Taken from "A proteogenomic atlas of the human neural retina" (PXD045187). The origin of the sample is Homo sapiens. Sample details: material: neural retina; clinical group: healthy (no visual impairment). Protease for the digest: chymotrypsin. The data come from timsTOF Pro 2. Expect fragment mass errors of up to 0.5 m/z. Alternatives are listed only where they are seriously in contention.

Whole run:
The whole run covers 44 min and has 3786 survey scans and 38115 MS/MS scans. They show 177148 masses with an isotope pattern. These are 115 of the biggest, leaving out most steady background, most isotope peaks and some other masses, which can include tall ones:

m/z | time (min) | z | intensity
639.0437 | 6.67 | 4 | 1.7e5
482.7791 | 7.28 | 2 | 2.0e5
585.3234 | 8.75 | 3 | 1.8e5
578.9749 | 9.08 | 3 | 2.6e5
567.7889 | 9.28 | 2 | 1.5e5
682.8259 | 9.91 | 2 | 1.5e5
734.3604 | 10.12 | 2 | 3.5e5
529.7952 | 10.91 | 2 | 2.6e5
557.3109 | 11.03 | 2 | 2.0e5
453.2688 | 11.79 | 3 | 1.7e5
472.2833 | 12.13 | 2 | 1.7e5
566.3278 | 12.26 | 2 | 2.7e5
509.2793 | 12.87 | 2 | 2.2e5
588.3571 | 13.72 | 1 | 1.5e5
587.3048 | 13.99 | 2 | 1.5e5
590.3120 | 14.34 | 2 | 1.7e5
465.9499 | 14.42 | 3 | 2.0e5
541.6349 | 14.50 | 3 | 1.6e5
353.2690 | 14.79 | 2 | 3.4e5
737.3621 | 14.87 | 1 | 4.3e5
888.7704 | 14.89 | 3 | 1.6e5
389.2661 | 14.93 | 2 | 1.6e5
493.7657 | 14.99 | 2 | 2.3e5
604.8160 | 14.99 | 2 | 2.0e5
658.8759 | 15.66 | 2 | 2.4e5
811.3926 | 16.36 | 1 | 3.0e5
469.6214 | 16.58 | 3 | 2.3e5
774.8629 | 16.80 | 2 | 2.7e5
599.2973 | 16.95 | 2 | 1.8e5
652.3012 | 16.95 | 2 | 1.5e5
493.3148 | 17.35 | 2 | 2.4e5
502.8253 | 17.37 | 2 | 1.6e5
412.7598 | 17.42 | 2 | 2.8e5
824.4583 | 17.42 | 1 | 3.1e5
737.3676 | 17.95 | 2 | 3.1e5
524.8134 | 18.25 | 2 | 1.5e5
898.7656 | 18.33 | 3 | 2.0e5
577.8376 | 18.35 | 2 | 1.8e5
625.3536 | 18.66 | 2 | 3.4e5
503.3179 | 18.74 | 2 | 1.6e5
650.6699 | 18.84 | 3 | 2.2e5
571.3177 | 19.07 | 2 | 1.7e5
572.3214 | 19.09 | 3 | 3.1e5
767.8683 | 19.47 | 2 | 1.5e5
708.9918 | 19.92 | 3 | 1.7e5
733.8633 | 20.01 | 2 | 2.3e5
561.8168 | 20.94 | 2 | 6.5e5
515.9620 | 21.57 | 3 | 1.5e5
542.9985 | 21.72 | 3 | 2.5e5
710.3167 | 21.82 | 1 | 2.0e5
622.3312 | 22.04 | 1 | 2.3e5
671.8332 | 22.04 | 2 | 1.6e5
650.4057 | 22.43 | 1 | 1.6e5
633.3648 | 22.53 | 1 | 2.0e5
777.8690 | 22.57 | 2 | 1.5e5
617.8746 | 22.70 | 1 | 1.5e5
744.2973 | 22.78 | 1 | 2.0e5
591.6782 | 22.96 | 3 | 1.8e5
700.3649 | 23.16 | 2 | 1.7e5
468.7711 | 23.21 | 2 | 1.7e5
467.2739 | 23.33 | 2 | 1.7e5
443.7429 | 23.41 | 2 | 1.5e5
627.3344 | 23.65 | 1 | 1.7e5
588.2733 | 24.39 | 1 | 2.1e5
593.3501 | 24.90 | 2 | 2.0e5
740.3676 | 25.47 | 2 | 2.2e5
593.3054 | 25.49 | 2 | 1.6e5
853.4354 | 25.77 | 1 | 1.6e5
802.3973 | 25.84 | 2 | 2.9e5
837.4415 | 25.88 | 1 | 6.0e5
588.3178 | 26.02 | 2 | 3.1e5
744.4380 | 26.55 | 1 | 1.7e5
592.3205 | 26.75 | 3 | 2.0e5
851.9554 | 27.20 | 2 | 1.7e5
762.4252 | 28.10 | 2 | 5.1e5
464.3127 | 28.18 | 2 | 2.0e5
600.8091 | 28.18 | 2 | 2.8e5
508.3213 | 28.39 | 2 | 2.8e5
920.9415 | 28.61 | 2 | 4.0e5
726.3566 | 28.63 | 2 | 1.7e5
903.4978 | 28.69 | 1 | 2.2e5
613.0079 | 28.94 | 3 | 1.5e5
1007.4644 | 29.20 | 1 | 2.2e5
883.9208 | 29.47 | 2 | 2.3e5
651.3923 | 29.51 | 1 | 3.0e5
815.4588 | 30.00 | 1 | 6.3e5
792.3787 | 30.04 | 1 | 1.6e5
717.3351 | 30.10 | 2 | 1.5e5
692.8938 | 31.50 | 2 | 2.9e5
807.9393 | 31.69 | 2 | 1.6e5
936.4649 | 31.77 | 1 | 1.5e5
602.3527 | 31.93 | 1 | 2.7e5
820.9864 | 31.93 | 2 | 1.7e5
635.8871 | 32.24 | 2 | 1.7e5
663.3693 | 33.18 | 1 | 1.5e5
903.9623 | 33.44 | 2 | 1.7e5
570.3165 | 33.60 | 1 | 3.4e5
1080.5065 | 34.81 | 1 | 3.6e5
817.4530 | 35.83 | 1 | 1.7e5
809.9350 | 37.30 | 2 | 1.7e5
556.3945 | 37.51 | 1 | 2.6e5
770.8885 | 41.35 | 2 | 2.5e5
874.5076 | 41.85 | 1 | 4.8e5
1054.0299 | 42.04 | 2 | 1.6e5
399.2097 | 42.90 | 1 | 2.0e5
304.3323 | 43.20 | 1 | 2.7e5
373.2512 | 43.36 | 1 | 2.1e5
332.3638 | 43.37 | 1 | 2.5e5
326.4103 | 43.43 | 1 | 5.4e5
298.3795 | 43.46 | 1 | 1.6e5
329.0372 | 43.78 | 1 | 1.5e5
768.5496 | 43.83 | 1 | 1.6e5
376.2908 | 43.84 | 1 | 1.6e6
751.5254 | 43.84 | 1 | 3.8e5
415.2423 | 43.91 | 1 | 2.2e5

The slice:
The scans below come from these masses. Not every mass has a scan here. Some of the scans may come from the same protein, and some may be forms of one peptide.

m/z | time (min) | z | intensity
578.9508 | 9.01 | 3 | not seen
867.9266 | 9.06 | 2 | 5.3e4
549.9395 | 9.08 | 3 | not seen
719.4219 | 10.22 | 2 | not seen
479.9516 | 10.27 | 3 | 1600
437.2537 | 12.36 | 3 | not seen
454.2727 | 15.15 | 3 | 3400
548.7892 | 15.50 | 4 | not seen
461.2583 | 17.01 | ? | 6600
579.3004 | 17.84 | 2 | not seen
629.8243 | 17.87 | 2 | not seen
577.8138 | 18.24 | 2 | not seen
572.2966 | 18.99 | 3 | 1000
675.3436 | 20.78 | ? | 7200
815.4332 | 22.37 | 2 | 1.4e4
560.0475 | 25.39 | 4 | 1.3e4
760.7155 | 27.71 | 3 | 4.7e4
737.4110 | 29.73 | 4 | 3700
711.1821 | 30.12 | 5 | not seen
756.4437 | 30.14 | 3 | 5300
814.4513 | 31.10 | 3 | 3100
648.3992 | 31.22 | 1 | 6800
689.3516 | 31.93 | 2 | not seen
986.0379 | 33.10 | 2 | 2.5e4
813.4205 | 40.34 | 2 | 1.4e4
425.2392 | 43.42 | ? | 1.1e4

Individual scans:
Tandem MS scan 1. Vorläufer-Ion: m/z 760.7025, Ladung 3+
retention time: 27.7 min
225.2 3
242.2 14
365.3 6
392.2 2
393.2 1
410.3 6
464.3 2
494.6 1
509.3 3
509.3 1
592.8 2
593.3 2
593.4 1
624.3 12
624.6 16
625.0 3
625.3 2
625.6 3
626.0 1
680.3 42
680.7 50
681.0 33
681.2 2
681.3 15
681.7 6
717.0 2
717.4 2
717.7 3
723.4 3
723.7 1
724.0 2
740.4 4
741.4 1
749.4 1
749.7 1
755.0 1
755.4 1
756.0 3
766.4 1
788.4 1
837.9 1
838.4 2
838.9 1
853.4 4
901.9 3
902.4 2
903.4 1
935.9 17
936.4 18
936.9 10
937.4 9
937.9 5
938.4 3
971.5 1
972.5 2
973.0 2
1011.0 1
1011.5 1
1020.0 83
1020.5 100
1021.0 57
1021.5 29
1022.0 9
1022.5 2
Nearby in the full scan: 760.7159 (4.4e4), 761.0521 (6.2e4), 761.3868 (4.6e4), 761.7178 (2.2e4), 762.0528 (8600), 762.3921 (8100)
Proposed peptide: LQPAPQDSGKSC(+57.02)GVDFEVKAF
Probability: 99%
Other contenders: none
Source protein: S-arrestin (SAG, P10523)
Peak assignments:
b2-NH3	225.2
b2	242.2
y3	365.3
b4	410.3
y4	464.3
y17^3	624.6
y19^3	680.7
y6	740.4
y6 isotope	741.4
y7-NH3	838.4
y17^2	935.9
y19^2	1020.5

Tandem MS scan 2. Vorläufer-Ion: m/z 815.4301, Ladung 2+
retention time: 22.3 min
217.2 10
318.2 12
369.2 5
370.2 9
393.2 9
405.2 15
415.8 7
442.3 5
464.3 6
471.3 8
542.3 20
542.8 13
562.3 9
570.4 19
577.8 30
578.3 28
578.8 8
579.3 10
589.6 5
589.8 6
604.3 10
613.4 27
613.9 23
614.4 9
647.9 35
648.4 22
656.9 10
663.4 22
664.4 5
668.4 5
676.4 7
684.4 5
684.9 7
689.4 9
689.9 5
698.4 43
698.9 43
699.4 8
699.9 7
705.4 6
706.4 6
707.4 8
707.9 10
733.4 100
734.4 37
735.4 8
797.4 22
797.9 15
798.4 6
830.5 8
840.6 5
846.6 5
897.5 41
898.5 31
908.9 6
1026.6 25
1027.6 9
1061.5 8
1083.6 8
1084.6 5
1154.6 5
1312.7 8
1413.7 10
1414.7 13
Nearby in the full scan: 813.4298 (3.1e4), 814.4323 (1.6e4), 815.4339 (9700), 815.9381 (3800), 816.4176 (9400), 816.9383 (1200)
Proposed peptide: SRVQVYPPVGAASTPT
Probability: 99%
Other contenders: none
Source protein: S-arrestin (SAG, P10523)
Peak assignments:
y2	217.2
y3	318.2
y4	405.2
b8^2	464.3
b4	471.3
a5	542.3
b5	570.4
b11^2	577.8
y7	604.3
b12^2	613.4
b13-H2O^2	647.9
b13^2	656.9
b14-H2O^2	698.4
a6	705.4
b14^2	707.4
b6	733.4
b6 isotope	734.4
b7	830.5
y10	897.5
b9	1026.6
b9 isotope	1027.6
b10	1083.6
b10 isotope	1084.6
b11	1154.6
b13	1312.7
b14	1413.7

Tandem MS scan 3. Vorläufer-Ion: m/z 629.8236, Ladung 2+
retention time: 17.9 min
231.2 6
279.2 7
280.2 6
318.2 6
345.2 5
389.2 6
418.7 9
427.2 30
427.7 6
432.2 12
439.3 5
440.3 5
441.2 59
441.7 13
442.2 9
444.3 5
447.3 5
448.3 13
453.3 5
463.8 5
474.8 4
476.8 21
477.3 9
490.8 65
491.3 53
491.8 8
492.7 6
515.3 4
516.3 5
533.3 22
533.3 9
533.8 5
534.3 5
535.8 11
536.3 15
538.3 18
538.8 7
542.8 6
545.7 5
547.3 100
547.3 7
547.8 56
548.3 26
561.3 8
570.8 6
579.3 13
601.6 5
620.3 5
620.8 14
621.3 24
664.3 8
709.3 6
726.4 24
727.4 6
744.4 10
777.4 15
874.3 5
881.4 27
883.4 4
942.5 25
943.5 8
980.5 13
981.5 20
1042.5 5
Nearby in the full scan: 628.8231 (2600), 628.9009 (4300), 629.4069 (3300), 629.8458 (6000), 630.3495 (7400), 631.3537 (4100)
Proposed peptide: TSKSEPNHVIF
Probability: 99%
Other contenders: none
Source protein: S-arrestin (SAG, P10523)
Peak assignments:
y2	279.2
b8^2	441.2
b9^2	490.8
b5-NH3	516.3
b5	533.3
y9^2	535.8
b10^2	547.3
y10^2	579.3
parent-H2O^2	620.8
y6-NH3	709.3
y6	726.4
b7	744.4
b8	881.4
y8	942.5
y8 isotope	943.5
b9	980.5

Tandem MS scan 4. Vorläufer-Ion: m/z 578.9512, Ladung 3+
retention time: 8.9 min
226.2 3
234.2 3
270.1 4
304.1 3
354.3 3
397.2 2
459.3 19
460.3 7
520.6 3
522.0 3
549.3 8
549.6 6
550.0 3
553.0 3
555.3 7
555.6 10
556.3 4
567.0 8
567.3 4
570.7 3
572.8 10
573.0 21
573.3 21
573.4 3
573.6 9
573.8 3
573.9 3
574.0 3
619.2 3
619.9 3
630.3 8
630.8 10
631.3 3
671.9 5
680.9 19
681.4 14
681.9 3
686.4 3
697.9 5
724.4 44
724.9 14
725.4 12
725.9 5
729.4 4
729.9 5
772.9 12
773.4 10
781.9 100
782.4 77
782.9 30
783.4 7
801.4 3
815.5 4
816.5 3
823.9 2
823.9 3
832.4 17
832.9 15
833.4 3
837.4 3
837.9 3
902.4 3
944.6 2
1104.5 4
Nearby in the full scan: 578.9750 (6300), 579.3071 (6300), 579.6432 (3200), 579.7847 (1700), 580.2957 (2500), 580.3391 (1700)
Proposed peptide: ATDSTDAEEDKIPKKS
Probability: 99%
Other contenders: none
Source protein: S-arrestin (SAG, P10523)
Peak assignments:
y2	234.2
b3-H2O	270.1
y4	459.3
y4 isotope	460.3
y15^3	555.6
y10^2	572.8
y12^2	680.9
y13^2	724.4
y14-H2O^2	772.9
y14^2	781.9
y15^2	832.4
y8	944.6

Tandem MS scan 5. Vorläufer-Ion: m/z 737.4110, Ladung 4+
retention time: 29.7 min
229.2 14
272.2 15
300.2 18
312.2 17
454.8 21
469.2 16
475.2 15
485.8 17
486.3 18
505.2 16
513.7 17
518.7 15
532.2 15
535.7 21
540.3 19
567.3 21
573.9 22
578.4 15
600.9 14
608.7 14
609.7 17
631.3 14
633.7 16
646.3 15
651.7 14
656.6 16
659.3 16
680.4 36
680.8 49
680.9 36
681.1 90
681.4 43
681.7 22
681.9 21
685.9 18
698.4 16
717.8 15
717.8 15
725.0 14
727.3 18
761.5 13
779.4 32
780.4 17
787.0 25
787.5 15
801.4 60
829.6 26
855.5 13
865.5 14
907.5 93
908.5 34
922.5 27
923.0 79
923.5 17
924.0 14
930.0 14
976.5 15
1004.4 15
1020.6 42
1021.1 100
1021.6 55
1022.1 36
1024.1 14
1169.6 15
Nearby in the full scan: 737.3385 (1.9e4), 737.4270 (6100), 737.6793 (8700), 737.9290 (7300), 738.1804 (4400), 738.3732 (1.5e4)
Proposed peptide: IDHVSQVQPVDGVVLVDPDLVKGKKVY
Probability: 90%
Other contenders: none
Source protein: S-arrestin (SAG, P10523)
Peak assignments:
b2	229.2
y10^2	573.9
b6	680.4
y19^3 or y12^2	680.8
b7-H2O	761.5
b7	779.4
b7 isotope	780.4
y14^2	787.0
b8	907.5
b8 isotope	908.5
y17^2	923.0
b9	1004.4
y19^2	1021.1

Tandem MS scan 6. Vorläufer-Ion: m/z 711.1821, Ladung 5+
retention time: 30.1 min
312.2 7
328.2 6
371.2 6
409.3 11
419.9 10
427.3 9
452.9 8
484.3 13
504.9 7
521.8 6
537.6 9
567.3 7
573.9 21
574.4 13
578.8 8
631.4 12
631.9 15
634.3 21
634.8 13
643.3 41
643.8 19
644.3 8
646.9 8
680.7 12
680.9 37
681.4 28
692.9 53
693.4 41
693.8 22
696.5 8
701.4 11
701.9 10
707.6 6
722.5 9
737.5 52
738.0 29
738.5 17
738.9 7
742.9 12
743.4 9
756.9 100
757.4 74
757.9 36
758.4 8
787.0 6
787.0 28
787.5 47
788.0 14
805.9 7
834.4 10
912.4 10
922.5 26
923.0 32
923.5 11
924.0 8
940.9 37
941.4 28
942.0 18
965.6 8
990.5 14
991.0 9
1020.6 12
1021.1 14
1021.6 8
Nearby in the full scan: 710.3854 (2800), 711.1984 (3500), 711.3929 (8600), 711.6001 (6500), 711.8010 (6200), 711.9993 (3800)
Against scan 5, the neutral mass is about 605.26 Da heavier. Recurring here: scan 5's y10^2, y14^2, y17^2 and y19^2. Moved by the same mass: that scan's b2 to 834.4 (b7 here).
Proposed peptide: GNRDYIDHVSQVQPVDGVVLVDPDLVKGKKVY
Probability: 99%
Other contenders: none
Source protein: S-arrestin (SAG, P10523)
Peak assignments:
b3	328.2
y3	409.3
y10^2	573.9
y11^2	631.4
b11^2	643.3
y19^3 or y12^2	680.9
b12^2	692.9
b6-H2O	701.4
parent-H2O^5	707.6
y6	722.5
y13^2	737.5
b13^2 or y21^3	756.9
y14^2	787.0
b7	834.4
b16^2	912.4
y17^2	923.0
b17^2	940.9
b18^2	990.5
y19^2	1021.1

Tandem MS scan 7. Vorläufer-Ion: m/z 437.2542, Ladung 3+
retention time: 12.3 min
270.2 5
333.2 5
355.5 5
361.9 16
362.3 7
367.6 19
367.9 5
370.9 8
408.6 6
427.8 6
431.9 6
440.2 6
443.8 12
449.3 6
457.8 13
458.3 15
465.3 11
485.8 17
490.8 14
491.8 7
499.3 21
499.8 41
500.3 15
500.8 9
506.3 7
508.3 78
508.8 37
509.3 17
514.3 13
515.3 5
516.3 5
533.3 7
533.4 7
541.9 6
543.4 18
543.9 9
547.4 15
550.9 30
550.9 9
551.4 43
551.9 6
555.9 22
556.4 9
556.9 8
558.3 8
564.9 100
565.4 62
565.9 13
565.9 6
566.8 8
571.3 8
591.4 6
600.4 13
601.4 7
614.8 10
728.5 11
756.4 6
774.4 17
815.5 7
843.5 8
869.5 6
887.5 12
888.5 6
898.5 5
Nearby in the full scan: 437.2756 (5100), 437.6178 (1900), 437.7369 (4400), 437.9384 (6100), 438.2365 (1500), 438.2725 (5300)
Proposed peptide: KISRDKSVTIY
Probability: 99%
Other contenders: none
Source protein: S-arrestin (SAG, P10523)
Peak assignments:
b8^2	457.8
b9-H2O^2	499.3
b9^2	508.3
b10-H2O^2	555.9
b10^2	564.9
y10^2	591.4
b5	600.4
b6	728.5
b7	815.5

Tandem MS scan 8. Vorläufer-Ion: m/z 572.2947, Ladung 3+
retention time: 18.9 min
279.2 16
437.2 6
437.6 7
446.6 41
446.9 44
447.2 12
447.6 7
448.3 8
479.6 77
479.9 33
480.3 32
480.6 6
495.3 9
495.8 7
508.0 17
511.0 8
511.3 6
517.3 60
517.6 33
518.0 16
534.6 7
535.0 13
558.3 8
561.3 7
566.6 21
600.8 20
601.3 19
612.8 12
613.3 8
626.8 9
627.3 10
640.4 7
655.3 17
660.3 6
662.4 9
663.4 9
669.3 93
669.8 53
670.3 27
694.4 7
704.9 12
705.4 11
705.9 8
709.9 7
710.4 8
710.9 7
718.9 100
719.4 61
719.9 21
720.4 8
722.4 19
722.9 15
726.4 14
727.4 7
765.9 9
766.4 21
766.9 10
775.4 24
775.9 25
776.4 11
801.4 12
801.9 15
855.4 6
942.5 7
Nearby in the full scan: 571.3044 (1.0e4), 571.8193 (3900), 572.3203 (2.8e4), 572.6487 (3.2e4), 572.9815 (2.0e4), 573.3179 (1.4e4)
Compared with scan 3, the neutral mass is about 456.23 Da heavier. The peaks in common include that scan's y2, y6 and y8. Shifted by that mass, divided by the ion's charge: scan 3's b8^2 to 669.3 (b13^2 here), b9^2 to 718.9 (b14^2 here), b10^2 to 775.4 (b15^2 here).
Proposed peptide: (+42.01)-AASGKTSKSEPNHVIF
Probability: 99%
Other contenders: none
Source protein: S-arrestin (SAG, P10523)
Peak assignments:
y2	279.2
b13^3	446.9
b14^3	479.6
b10^2	495.3
b15^3	517.3
b11-H2O^2 or y15^3	535.0
b6	558.3
parent-H2O^3	566.6
b12^2	600.8
b7-H2O	627.3
b13-H2O^2	660.3
b13^2	669.3
b14-H2O^2	709.9
b14^2	718.9
y13^2	722.4
y6	726.4
y6 isotope	727.4
y14^2	765.9
b15^2	775.4
y15^2	801.4
y7	855.4
y8	942.5

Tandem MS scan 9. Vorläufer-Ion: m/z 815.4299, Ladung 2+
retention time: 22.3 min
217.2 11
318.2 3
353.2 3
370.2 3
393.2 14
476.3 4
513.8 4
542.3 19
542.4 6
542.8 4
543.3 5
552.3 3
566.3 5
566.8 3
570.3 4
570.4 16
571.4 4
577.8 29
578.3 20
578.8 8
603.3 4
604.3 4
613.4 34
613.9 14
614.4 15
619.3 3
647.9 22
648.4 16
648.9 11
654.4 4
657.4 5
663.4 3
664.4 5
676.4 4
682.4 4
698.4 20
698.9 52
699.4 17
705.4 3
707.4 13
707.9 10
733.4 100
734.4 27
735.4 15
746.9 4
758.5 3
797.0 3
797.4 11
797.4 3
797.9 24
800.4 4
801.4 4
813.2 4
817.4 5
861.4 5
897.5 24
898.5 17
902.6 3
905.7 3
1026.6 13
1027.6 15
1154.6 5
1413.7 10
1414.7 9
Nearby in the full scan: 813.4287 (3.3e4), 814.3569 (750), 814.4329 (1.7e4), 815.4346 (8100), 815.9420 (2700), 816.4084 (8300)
The same precursor as scan 2 and at about the same time. The peaks in common include scan 2's b11^2, b12^2, b14, b14^2, y2, y3, y7 and y10.
Proposed peptide: SRVQVYPPVGAASTPT
Probability: 99%
Other contenders: none
Source protein: S-arrestin (SAG, P10523)
Peak assignments:
y2	217.2
y3	318.2
y5	476.3
b9^2	513.8
a5	542.3
b5-H2O	552.3
b5	570.4
b5 isotope	571.4
b11^2	577.8
y7	604.3
b12^2	613.4
a6	705.4
b14^2	707.4
b6	733.4
b6 isotope	734.4
y9	800.4
y10	897.5
y10 isotope	898.5
b9	1026.6
b11	1154.6
b14	1413.7
b14 isotope	1414.7

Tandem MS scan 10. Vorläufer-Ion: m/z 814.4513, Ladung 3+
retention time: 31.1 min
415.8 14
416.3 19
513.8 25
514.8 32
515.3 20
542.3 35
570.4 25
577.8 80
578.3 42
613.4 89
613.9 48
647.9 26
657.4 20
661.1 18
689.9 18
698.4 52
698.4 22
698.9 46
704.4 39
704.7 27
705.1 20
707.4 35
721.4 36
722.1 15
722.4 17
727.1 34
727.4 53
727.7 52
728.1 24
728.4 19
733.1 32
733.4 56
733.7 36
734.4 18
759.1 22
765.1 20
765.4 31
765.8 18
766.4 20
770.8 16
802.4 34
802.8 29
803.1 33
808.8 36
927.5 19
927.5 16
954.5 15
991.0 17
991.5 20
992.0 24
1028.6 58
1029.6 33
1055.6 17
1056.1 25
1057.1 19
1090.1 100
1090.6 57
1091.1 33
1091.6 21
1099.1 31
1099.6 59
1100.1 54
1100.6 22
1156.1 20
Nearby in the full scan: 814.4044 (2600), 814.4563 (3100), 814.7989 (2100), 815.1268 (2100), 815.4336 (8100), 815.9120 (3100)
Compared with scan 2, this peptide measures about 811.49 Da heavier. Recurring here: scan 2's b5, b6, b11^2, b12^2 and b14^2. Shifted by that mass: that scan's y2 to 1028.6 (y9 here).
Proposed peptide: SRVQVYPPVGAASTPTKLQESLL
Probability: 99%
Other contenders: none
Source protein: S-arrestin (SAG, P10523)
Peak assignments:
b7^2 or y7^2	415.8
b9^2	513.8
b5	570.4
b11^2	577.8
b12^2	613.4
b13-H2O^2	647.9
b20^3	704.4
b14^2	707.4
b6	733.4
parent-H2O^3	808.8
b8	927.5
b19^2	991.5
y9	1028.6
y9 isotope	1029.6
b20^2	1056.1
b21^2	1099.1
y21^2	1100.1
b22^2	1156.1

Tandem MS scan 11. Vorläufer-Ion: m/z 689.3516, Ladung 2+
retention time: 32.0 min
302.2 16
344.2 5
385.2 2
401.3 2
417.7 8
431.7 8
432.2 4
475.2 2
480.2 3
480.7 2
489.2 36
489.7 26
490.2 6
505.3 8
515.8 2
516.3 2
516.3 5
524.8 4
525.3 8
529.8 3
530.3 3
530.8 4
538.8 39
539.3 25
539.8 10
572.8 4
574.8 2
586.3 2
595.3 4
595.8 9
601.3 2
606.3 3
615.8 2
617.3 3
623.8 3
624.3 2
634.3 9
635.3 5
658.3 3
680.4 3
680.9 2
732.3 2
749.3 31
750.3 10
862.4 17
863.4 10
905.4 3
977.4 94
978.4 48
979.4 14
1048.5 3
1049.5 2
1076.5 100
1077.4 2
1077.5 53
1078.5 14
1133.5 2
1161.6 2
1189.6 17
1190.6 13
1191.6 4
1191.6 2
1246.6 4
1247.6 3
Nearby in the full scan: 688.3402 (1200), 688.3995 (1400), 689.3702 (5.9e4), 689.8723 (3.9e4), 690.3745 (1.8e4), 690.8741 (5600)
Proposed peptide: RYGQEDIDVIGL
Probability: 99%
Other contenders: none
Source protein: S-arrestin (SAG, P10523)
Peak assignments:
y3	302.2
y4	401.3
b7^2	431.7
b8^2	489.2
b4	505.3
y5	516.3
b9^2	538.8
a5	606.3
b5-NH3	617.3
b5	634.3
b5 isotope	635.3
parent-H2O^2	680.4
b6-NH3	732.3
b6	749.3
b6 isotope	750.3
b7	862.4
b7 isotope	863.4
b8	977.4
b8 isotope	978.4
a9	1048.5
b9	1076.5
b9 isotope	1077.4
a10	1161.6
b10	1189.6
b10 isotope	1190.6
b11	1246.6
b11 isotope	1247.6

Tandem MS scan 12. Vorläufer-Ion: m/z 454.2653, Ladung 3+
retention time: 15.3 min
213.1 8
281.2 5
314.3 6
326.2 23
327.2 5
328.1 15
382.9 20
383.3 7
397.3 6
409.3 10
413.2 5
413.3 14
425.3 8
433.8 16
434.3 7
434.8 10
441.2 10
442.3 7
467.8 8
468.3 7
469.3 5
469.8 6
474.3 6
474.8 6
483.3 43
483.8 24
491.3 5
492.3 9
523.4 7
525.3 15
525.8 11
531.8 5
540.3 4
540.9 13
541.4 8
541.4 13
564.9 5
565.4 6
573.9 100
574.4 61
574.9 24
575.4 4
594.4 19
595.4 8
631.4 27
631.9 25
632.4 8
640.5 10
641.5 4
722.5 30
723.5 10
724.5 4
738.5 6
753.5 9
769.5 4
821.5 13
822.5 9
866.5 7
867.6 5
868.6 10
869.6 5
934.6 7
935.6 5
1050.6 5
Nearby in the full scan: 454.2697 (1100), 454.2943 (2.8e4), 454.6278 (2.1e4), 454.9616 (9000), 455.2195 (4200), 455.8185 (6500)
Against scan 6, this peptide measures about 2191.10 Da lighter. Shared peaks include that scan's y3, y6, y10^2 and y11^2.
Proposed peptide: VDPDLVKGKKVY
Probability: 99%
Other contenders: none
Source protein: S-arrestin (SAG, P10523)
Peak assignments:
y2	281.2
y10^3	382.9
y3	409.3
y9^2	525.3
b5	540.3
b10^2	540.9
y10^2	573.9
y5	594.4
y5 isotope	595.4
y11^2	631.4
y6	722.5
y6 isotope	723.5
y7	821.5

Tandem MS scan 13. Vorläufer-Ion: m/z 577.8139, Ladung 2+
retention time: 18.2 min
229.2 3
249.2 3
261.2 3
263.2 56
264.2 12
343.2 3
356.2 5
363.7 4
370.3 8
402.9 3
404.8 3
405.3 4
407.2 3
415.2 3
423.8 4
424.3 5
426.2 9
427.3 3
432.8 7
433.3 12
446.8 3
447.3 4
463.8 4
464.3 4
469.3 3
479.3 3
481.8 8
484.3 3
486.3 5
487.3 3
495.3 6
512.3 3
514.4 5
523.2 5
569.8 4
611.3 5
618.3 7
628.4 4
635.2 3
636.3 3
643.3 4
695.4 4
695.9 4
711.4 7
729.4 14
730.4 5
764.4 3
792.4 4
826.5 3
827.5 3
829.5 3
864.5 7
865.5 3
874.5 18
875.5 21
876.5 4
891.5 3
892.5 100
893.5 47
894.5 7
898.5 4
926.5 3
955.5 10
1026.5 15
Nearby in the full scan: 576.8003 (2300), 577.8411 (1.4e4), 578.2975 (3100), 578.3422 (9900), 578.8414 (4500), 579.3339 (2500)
Proposed peptide: KKLGSNTYPF
Probability: 99%
Other contenders: none
Source protein: S-arrestin (SAG, P10523)
Peak assignments:
a2	229.2
y2	263.2
b3	370.3
y3	426.2
b4	427.3
b5	514.4
b6-NH3	611.3
b6	628.4
b7-H2O	711.4
b7	729.4
b7 isotope	730.4
a8	864.5
b8-H2O	874.5
b8-NH3	875.5
b8-NH3 isotope	876.5
b8	892.5
b8 isotope	893.5
y8	898.5
y9	1026.5

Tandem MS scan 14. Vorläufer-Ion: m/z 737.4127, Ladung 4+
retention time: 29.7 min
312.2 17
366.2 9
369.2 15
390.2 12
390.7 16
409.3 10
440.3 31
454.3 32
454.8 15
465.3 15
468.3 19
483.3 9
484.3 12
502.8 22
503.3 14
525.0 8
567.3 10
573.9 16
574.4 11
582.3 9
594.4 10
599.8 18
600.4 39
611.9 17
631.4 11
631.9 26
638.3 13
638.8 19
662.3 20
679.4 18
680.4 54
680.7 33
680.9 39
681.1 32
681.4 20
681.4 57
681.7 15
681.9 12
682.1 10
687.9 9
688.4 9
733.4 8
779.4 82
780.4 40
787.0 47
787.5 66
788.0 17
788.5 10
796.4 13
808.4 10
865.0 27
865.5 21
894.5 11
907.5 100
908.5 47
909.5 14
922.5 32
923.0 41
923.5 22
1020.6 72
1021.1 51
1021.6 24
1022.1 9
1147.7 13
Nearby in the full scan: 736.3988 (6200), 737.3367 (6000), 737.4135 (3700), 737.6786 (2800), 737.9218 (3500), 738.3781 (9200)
The same precursor as scan 5 and at about the same time. The peaks in common include that scan's b6, b7, b8, y10^2 and y14^2.
Proposed peptide: IDHVSQVQPVDGVVLVDPDLVKGKKVY
Probability: 99%
Other contenders: none
Source protein: S-arrestin (SAG, P10523)
Peak assignments:
b3	366.2
b7^2	390.2
y3	409.3
b8^2	454.3
b4	465.3
b9^2	502.8
y10^2	573.9
y5	594.4
y11^2	631.4
b12^2	638.3
b6-H2O	662.3
b6	680.4
y19^3 or y12^2	680.7
b13^2	687.9
b7	779.4
b7 isotope	780.4
y14^2	787.0
y16^2	865.0
b8	907.5
b8 isotope	908.5
y17^2	922.5
y19^2	1020.6

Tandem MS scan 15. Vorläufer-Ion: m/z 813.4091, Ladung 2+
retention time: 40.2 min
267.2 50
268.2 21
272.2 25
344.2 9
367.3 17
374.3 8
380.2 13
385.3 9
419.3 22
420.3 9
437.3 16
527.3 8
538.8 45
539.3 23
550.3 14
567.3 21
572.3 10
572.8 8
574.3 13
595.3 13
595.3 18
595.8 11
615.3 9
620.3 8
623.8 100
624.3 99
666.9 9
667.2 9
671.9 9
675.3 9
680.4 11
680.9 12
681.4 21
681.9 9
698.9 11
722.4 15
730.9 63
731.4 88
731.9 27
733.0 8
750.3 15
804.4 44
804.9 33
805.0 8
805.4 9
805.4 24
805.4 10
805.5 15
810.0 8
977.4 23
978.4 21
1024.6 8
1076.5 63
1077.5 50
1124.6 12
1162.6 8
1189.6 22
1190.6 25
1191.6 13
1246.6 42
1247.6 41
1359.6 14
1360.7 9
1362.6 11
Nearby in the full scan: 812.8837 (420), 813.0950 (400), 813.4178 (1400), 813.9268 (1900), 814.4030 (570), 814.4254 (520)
Compared with scan 11, the neutral mass is about 248.12 Da heavier. Recurring here: scan 11's b8, b9, b9^2, b10 and b11. Moved by the same mass: that scan's y3 to 550.3 (y5 here).
Proposed peptide: RYGQEDIDVIGLTF
Probability: 90%
Other contenders: none
Source protein: S-arrestin (SAG, P10523)
Peak assignments:
y2	267.2
y3	380.2
y4-H2O	419.3
y4	437.3
b9^2	538.8
y5	550.3
b10^2	595.3
b11^2	623.8
b12^2	680.4
b13^2	730.9
parent-H2O^2	804.4
b8	977.4
b9	1076.5
b9 isotope	1077.5
b10	1189.6
b11	1246.6
b11 isotope	1247.6
b12	1359.6
b12 isotope	1360.7

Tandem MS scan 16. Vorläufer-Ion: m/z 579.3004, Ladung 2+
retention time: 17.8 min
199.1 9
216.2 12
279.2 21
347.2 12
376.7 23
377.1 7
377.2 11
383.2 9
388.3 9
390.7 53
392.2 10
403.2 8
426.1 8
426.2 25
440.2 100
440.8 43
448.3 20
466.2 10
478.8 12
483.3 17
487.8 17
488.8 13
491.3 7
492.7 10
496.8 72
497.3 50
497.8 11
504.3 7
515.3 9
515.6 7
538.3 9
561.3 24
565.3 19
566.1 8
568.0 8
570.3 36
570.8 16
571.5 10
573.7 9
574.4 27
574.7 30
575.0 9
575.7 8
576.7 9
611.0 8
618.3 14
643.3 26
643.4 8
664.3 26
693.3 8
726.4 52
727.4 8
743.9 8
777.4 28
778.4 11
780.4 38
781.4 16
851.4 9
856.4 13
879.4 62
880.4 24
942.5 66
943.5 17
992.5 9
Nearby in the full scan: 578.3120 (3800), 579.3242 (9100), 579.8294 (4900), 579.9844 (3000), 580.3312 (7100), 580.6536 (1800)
Compared with scan 3, the neutral mass is about 101.05 Da lighter. The peaks in common include that scan's y2, y6 and y8. Shifted by that mass, divided by the ion's charge: that scan's b7 to 643.3 (b6 here), b8 to 780.4 (b7 here), b8^2 to 390.7 (b7^2 here), b9 to 879.4 (b8 here), b9^2 to 440.2 (b8^2 here).
Proposed peptide: SKSEPNHVIF
Probability: 99%
Other contenders: none
Source protein: S-arrestin (SAG, P10523)
Peak assignments:
b2-NH3	199.1
b2	216.2
y2	279.2
b7^2	390.7
b8^2	440.2
b9^2	496.8
y4-H2O	497.3
y4	515.3
parent-H2O^2	570.3
b6	643.3
y6	726.4
y6 isotope	727.4
b7	780.4
b7 isotope	781.4
a8	851.4
b8	879.4
b8 isotope	880.4
y8	942.5
y8 isotope	943.5
b9	992.5

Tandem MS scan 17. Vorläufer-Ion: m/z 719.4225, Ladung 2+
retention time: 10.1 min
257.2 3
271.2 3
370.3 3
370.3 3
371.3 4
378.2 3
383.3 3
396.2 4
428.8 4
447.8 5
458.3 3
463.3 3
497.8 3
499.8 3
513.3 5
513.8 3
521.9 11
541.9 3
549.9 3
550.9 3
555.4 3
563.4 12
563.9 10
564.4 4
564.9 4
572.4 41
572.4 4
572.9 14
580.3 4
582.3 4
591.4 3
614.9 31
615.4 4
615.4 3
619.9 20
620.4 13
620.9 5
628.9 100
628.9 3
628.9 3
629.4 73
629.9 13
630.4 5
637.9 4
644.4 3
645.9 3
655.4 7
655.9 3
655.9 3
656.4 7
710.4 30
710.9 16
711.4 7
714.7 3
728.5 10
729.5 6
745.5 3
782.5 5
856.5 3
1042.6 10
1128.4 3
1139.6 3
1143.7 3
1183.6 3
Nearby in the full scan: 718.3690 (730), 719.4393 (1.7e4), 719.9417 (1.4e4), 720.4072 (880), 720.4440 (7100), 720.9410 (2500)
Compared with scan 7, this peptide measures about 128.09 Da heavier. Shifted by that mass, divided by the ion's charge: that scan's b5 to 728.5 (b6 here), b6 to 856.5 (b7 here), b8^2 to 521.9 (b9^2 here), b9^2 to 572.4 (b10^2 here), b10^2 to 628.9 (b11^2 here).
Proposed peptide: KKISRDKSVTIY
Probability: 99%
Other contenders: none
Source protein: S-arrestin (SAG, P10523)
Peak assignments:
b2	257.2
b3	370.3
y3-H2O	378.2
y3	396.2
b9^2	521.9
b10-H2O^2	563.4
b10^2	572.4
y5	582.3
b11-H2O^2	619.9
b11^2	628.9
b6	728.5
b6 isotope	729.5
b7	856.5
b9	1042.6
b10	1143.7

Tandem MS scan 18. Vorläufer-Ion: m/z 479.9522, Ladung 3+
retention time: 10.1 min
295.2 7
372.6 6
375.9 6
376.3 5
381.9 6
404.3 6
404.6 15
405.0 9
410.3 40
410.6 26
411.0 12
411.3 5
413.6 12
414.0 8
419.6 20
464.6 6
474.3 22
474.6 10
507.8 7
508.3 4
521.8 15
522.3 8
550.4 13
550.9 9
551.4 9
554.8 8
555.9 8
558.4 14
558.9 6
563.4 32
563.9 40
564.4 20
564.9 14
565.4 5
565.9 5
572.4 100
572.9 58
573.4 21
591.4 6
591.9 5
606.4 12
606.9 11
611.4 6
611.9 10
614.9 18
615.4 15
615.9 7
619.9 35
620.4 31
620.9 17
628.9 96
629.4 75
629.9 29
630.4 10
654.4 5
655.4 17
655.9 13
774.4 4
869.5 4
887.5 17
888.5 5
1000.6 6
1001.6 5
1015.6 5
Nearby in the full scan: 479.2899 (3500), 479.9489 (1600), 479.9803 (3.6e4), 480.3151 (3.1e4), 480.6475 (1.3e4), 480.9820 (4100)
Same neutral mass as scan 17, at another charge and at about the same time. The peaks in common include scan 17's b9^2, b10^2 and b11^2.
Proposed peptide: KKISRDKSVTIY
Probability: 99%
Other contenders: none
Source protein: S-arrestin (SAG, P10523)
Peak assignments:
y2	295.2
parent-H2O^3	474.3
b9^2	521.8
b10-H2O^2	563.4
b10^2	572.4
y10^2	591.4
b11-H2O^2	619.9
b11^2	628.9
y11^2	655.4

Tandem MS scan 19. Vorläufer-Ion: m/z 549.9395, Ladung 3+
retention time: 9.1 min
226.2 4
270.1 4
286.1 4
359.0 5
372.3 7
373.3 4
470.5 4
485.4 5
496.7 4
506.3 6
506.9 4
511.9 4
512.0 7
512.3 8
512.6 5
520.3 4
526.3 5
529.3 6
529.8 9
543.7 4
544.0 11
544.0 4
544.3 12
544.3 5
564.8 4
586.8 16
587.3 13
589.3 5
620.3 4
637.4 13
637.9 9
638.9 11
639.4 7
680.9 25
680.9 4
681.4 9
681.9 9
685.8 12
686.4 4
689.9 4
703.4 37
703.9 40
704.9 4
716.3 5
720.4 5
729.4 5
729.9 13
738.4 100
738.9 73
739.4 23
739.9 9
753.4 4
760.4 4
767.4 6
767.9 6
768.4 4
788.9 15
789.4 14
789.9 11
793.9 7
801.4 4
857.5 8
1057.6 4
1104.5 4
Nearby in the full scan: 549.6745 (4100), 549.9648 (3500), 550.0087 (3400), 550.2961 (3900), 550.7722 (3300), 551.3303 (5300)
Compared with scan 4, this peptide measures about 87.04 Da lighter. Shifted by that mass, divided by the ion's charge: that scan's y4 to 372.3 (y3 here), y8 to 857.5 (y7 here), y10^2 to 529.3 (y9^2 here), y12^2 to 637.4 (y11^2 here), y13^2 to 680.9 (y12^2 here).
Proposed peptide: ATDSTDAEEDKIPKK
Probability: 99%
Other contenders: none
Source protein: S-arrestin (SAG, P10523)
Peak assignments:
b3-H2O	270.1
y3	372.3
y4	485.4
y9^2	529.3
parent-H2O^3	544.3
y10^2	586.8
y11^2	637.4
b12^2	638.9
y12^2	680.9
y13^2	738.4
y14^2	788.9
y7	857.5
y9	1057.6

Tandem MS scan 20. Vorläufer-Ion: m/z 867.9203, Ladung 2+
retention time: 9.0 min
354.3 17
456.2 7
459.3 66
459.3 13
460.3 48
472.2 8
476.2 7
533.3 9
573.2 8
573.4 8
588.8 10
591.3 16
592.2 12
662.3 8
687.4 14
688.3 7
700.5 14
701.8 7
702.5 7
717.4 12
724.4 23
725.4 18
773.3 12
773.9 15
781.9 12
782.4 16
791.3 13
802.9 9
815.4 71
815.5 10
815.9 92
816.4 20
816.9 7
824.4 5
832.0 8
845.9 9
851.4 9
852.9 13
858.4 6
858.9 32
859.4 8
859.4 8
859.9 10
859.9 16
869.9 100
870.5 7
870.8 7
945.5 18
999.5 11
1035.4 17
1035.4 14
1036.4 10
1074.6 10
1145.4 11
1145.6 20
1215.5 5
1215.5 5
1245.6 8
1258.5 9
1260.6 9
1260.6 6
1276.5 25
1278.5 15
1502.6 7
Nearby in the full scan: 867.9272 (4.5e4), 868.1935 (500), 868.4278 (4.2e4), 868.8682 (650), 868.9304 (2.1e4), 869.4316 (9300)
The same neutral mass as scan 4, in a different charge state and at about the same time. The peaks in common include that scan's y4, y13^2 and y14^2.
Proposed peptide: ATDSTDAEEDKIPKKS
Probability: 99%
Other contenders: none
Source protein: S-arrestin (SAG, P10523)
Peak assignments:
y4	459.3
b5	476.2
b6-H2O	573.2
b6	591.3
b7	662.3
b13^2	687.4
y6	700.5
y13^2	724.4
b8-H2O	773.3
y14^2	781.9
b8	791.3
y7	815.5
parent-H2O^2	858.9
b10	1035.4
b11-H2O	1145.4
b12-H2O	1258.5
b12	1276.5

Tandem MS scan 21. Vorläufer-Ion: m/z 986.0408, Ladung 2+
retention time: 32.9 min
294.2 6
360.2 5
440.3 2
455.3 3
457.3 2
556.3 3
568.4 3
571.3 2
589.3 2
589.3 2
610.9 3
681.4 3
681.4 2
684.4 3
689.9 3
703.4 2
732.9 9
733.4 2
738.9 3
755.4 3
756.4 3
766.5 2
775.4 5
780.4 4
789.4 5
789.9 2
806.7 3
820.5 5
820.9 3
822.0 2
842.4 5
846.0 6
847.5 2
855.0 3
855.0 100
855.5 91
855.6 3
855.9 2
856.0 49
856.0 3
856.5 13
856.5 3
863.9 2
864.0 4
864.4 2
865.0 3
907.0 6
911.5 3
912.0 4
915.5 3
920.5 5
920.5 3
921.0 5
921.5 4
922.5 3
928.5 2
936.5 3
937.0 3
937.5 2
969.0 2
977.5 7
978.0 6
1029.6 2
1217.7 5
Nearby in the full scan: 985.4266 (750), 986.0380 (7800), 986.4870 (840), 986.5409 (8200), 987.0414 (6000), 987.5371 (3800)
Proposed peptide: VYPPVGAASTPTKLQESLL
Probability: 99%
Other contenders: none
Source protein: S-arrestin (SAG, P10523)
Peak assignments:
b3	360.2
b4-NH3	440.3
b4	457.3
b5	556.3
y5-H2O	571.3
y5	589.3
b8	755.4
b9	842.4
y17^2	855.0

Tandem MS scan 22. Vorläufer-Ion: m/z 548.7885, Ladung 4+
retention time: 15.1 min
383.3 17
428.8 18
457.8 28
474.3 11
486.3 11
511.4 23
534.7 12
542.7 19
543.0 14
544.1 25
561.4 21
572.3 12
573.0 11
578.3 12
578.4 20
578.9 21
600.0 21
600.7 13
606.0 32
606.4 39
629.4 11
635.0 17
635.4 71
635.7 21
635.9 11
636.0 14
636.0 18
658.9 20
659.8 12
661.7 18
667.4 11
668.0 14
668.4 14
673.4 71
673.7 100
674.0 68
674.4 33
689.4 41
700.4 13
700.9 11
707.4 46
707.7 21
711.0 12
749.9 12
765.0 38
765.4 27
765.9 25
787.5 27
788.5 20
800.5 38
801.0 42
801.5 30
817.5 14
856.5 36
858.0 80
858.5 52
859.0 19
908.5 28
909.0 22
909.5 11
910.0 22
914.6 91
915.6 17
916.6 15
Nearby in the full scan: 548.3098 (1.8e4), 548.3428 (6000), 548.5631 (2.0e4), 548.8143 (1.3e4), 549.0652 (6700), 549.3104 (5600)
Proposed peptide: ATDSTDAEEDKIPKKSSVRL at M+2
Probability: 99%
Other contenders: none
Source protein: S-arrestin (SAG, P10523)
Peak assignments:
y4	474.3
y5	561.4
y10^2	578.4
y16^3	606.4
y11^2	636.0
y18^3	673.7
y6	689.4
y12^2	700.4
y19^3	707.4
y13^2	765.0
y14^2	800.5
y7	817.5
y15^2	858.0
y16^2	908.5
y8	914.6
y8 isotope	915.6

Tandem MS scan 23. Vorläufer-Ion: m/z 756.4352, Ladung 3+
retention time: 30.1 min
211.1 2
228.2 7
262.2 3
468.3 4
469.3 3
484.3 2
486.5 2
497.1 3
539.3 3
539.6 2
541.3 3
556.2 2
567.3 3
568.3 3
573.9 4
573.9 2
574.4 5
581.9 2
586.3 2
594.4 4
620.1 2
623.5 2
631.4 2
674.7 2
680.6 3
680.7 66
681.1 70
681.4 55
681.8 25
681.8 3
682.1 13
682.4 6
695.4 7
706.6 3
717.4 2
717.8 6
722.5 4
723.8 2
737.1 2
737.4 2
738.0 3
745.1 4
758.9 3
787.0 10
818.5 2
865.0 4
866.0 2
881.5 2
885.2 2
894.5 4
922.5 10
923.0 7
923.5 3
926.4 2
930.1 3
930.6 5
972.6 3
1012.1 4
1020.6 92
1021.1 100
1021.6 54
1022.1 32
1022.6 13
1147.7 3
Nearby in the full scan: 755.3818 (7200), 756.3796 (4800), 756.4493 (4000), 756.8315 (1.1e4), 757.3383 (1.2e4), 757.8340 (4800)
Against scan 5, this peptide measures about 679.33 Da lighter. Shared peaks include that scan's y10^2, y14^2, y17^2 and y19^2. Shifted by that mass: that scan's b8 to 228.2 (b2 here).
Proposed peptide: VQPVDGVVLVDPDLVKGKKVY
Probability: 99%
Other contenders: none
Source protein: S-arrestin (SAG, P10523)
Peak assignments:
b2-NH3	211.1
b2	228.2
b5	539.3
y10^2	573.9
y5	594.4
y11^2	631.4
y12^2	681.1
b7	695.4
y6	722.5
y13^2	737.4
y14^2	787.0
y16^2	865.0
y17^2	922.5
b18^2	930.1
y19^2	1021.1

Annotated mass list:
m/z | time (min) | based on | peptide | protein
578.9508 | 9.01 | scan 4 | ATDSTDAEEDKIPKKS | SAG
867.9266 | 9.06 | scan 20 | ATDSTDAEEDKIPKKS | SAG
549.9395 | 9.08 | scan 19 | ATDSTDAEEDKIPKK | SAG
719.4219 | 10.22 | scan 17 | KKISRDKSVTIY | SAG
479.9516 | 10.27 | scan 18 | KKISRDKSVTIY | SAG
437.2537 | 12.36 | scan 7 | KISRDKSVTIY | SAG
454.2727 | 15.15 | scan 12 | VDPDLVKGKKVY | SAG
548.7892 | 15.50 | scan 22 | ATDSTDAEEDKIPKKSSVRL at M+2 | SAG
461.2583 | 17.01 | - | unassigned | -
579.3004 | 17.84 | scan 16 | SKSEPNHVIF | SAG
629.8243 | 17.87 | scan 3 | TSKSEPNHVIF | SAG
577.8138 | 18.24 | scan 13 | KKLGSNTYPF | SAG
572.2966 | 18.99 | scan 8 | (+42.01)-AASGKTSKSEPNHVIF | SAG
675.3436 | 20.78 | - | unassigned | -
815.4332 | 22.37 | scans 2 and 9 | SRVQVYPPVGAASTPT | SAG
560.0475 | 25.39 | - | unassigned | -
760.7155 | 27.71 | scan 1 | LQPAPQDSGKSC(+57.02)GVDFEVKAF | SAG
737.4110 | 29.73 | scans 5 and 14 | IDHVSQVQPVDGVVLVDPDLVKGKKVY | SAG
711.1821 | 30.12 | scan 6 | GNRDYIDHVSQVQPVDGVVLVDPDLVKGKKVY | SAG
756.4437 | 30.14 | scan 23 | VQPVDGVVLVDPDLVKGKKVY | SAG
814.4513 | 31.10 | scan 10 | SRVQVYPPVGAASTPTKLQESLL | SAG
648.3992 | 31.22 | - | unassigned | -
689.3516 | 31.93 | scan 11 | RYGQEDIDVIGL | SAG
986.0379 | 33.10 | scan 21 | VYPPVGAASTPTKLQESLL | SAG
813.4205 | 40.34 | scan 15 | RYGQEDIDVIGLTF | SAG
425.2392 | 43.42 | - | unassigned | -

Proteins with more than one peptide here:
- Scans 1, 2, 3, 4, 5, 6, 7, 8, 9, 10, 11, 12, 13, 14, 15, 16, 17, 18, 19, 20, 21, 22 and 23: 19 peptides of S-arrestin (SAG, P10523). These scans cover residues 2-29, 31-62, 70-83, 90-122 and 136-176 of its 405 residues.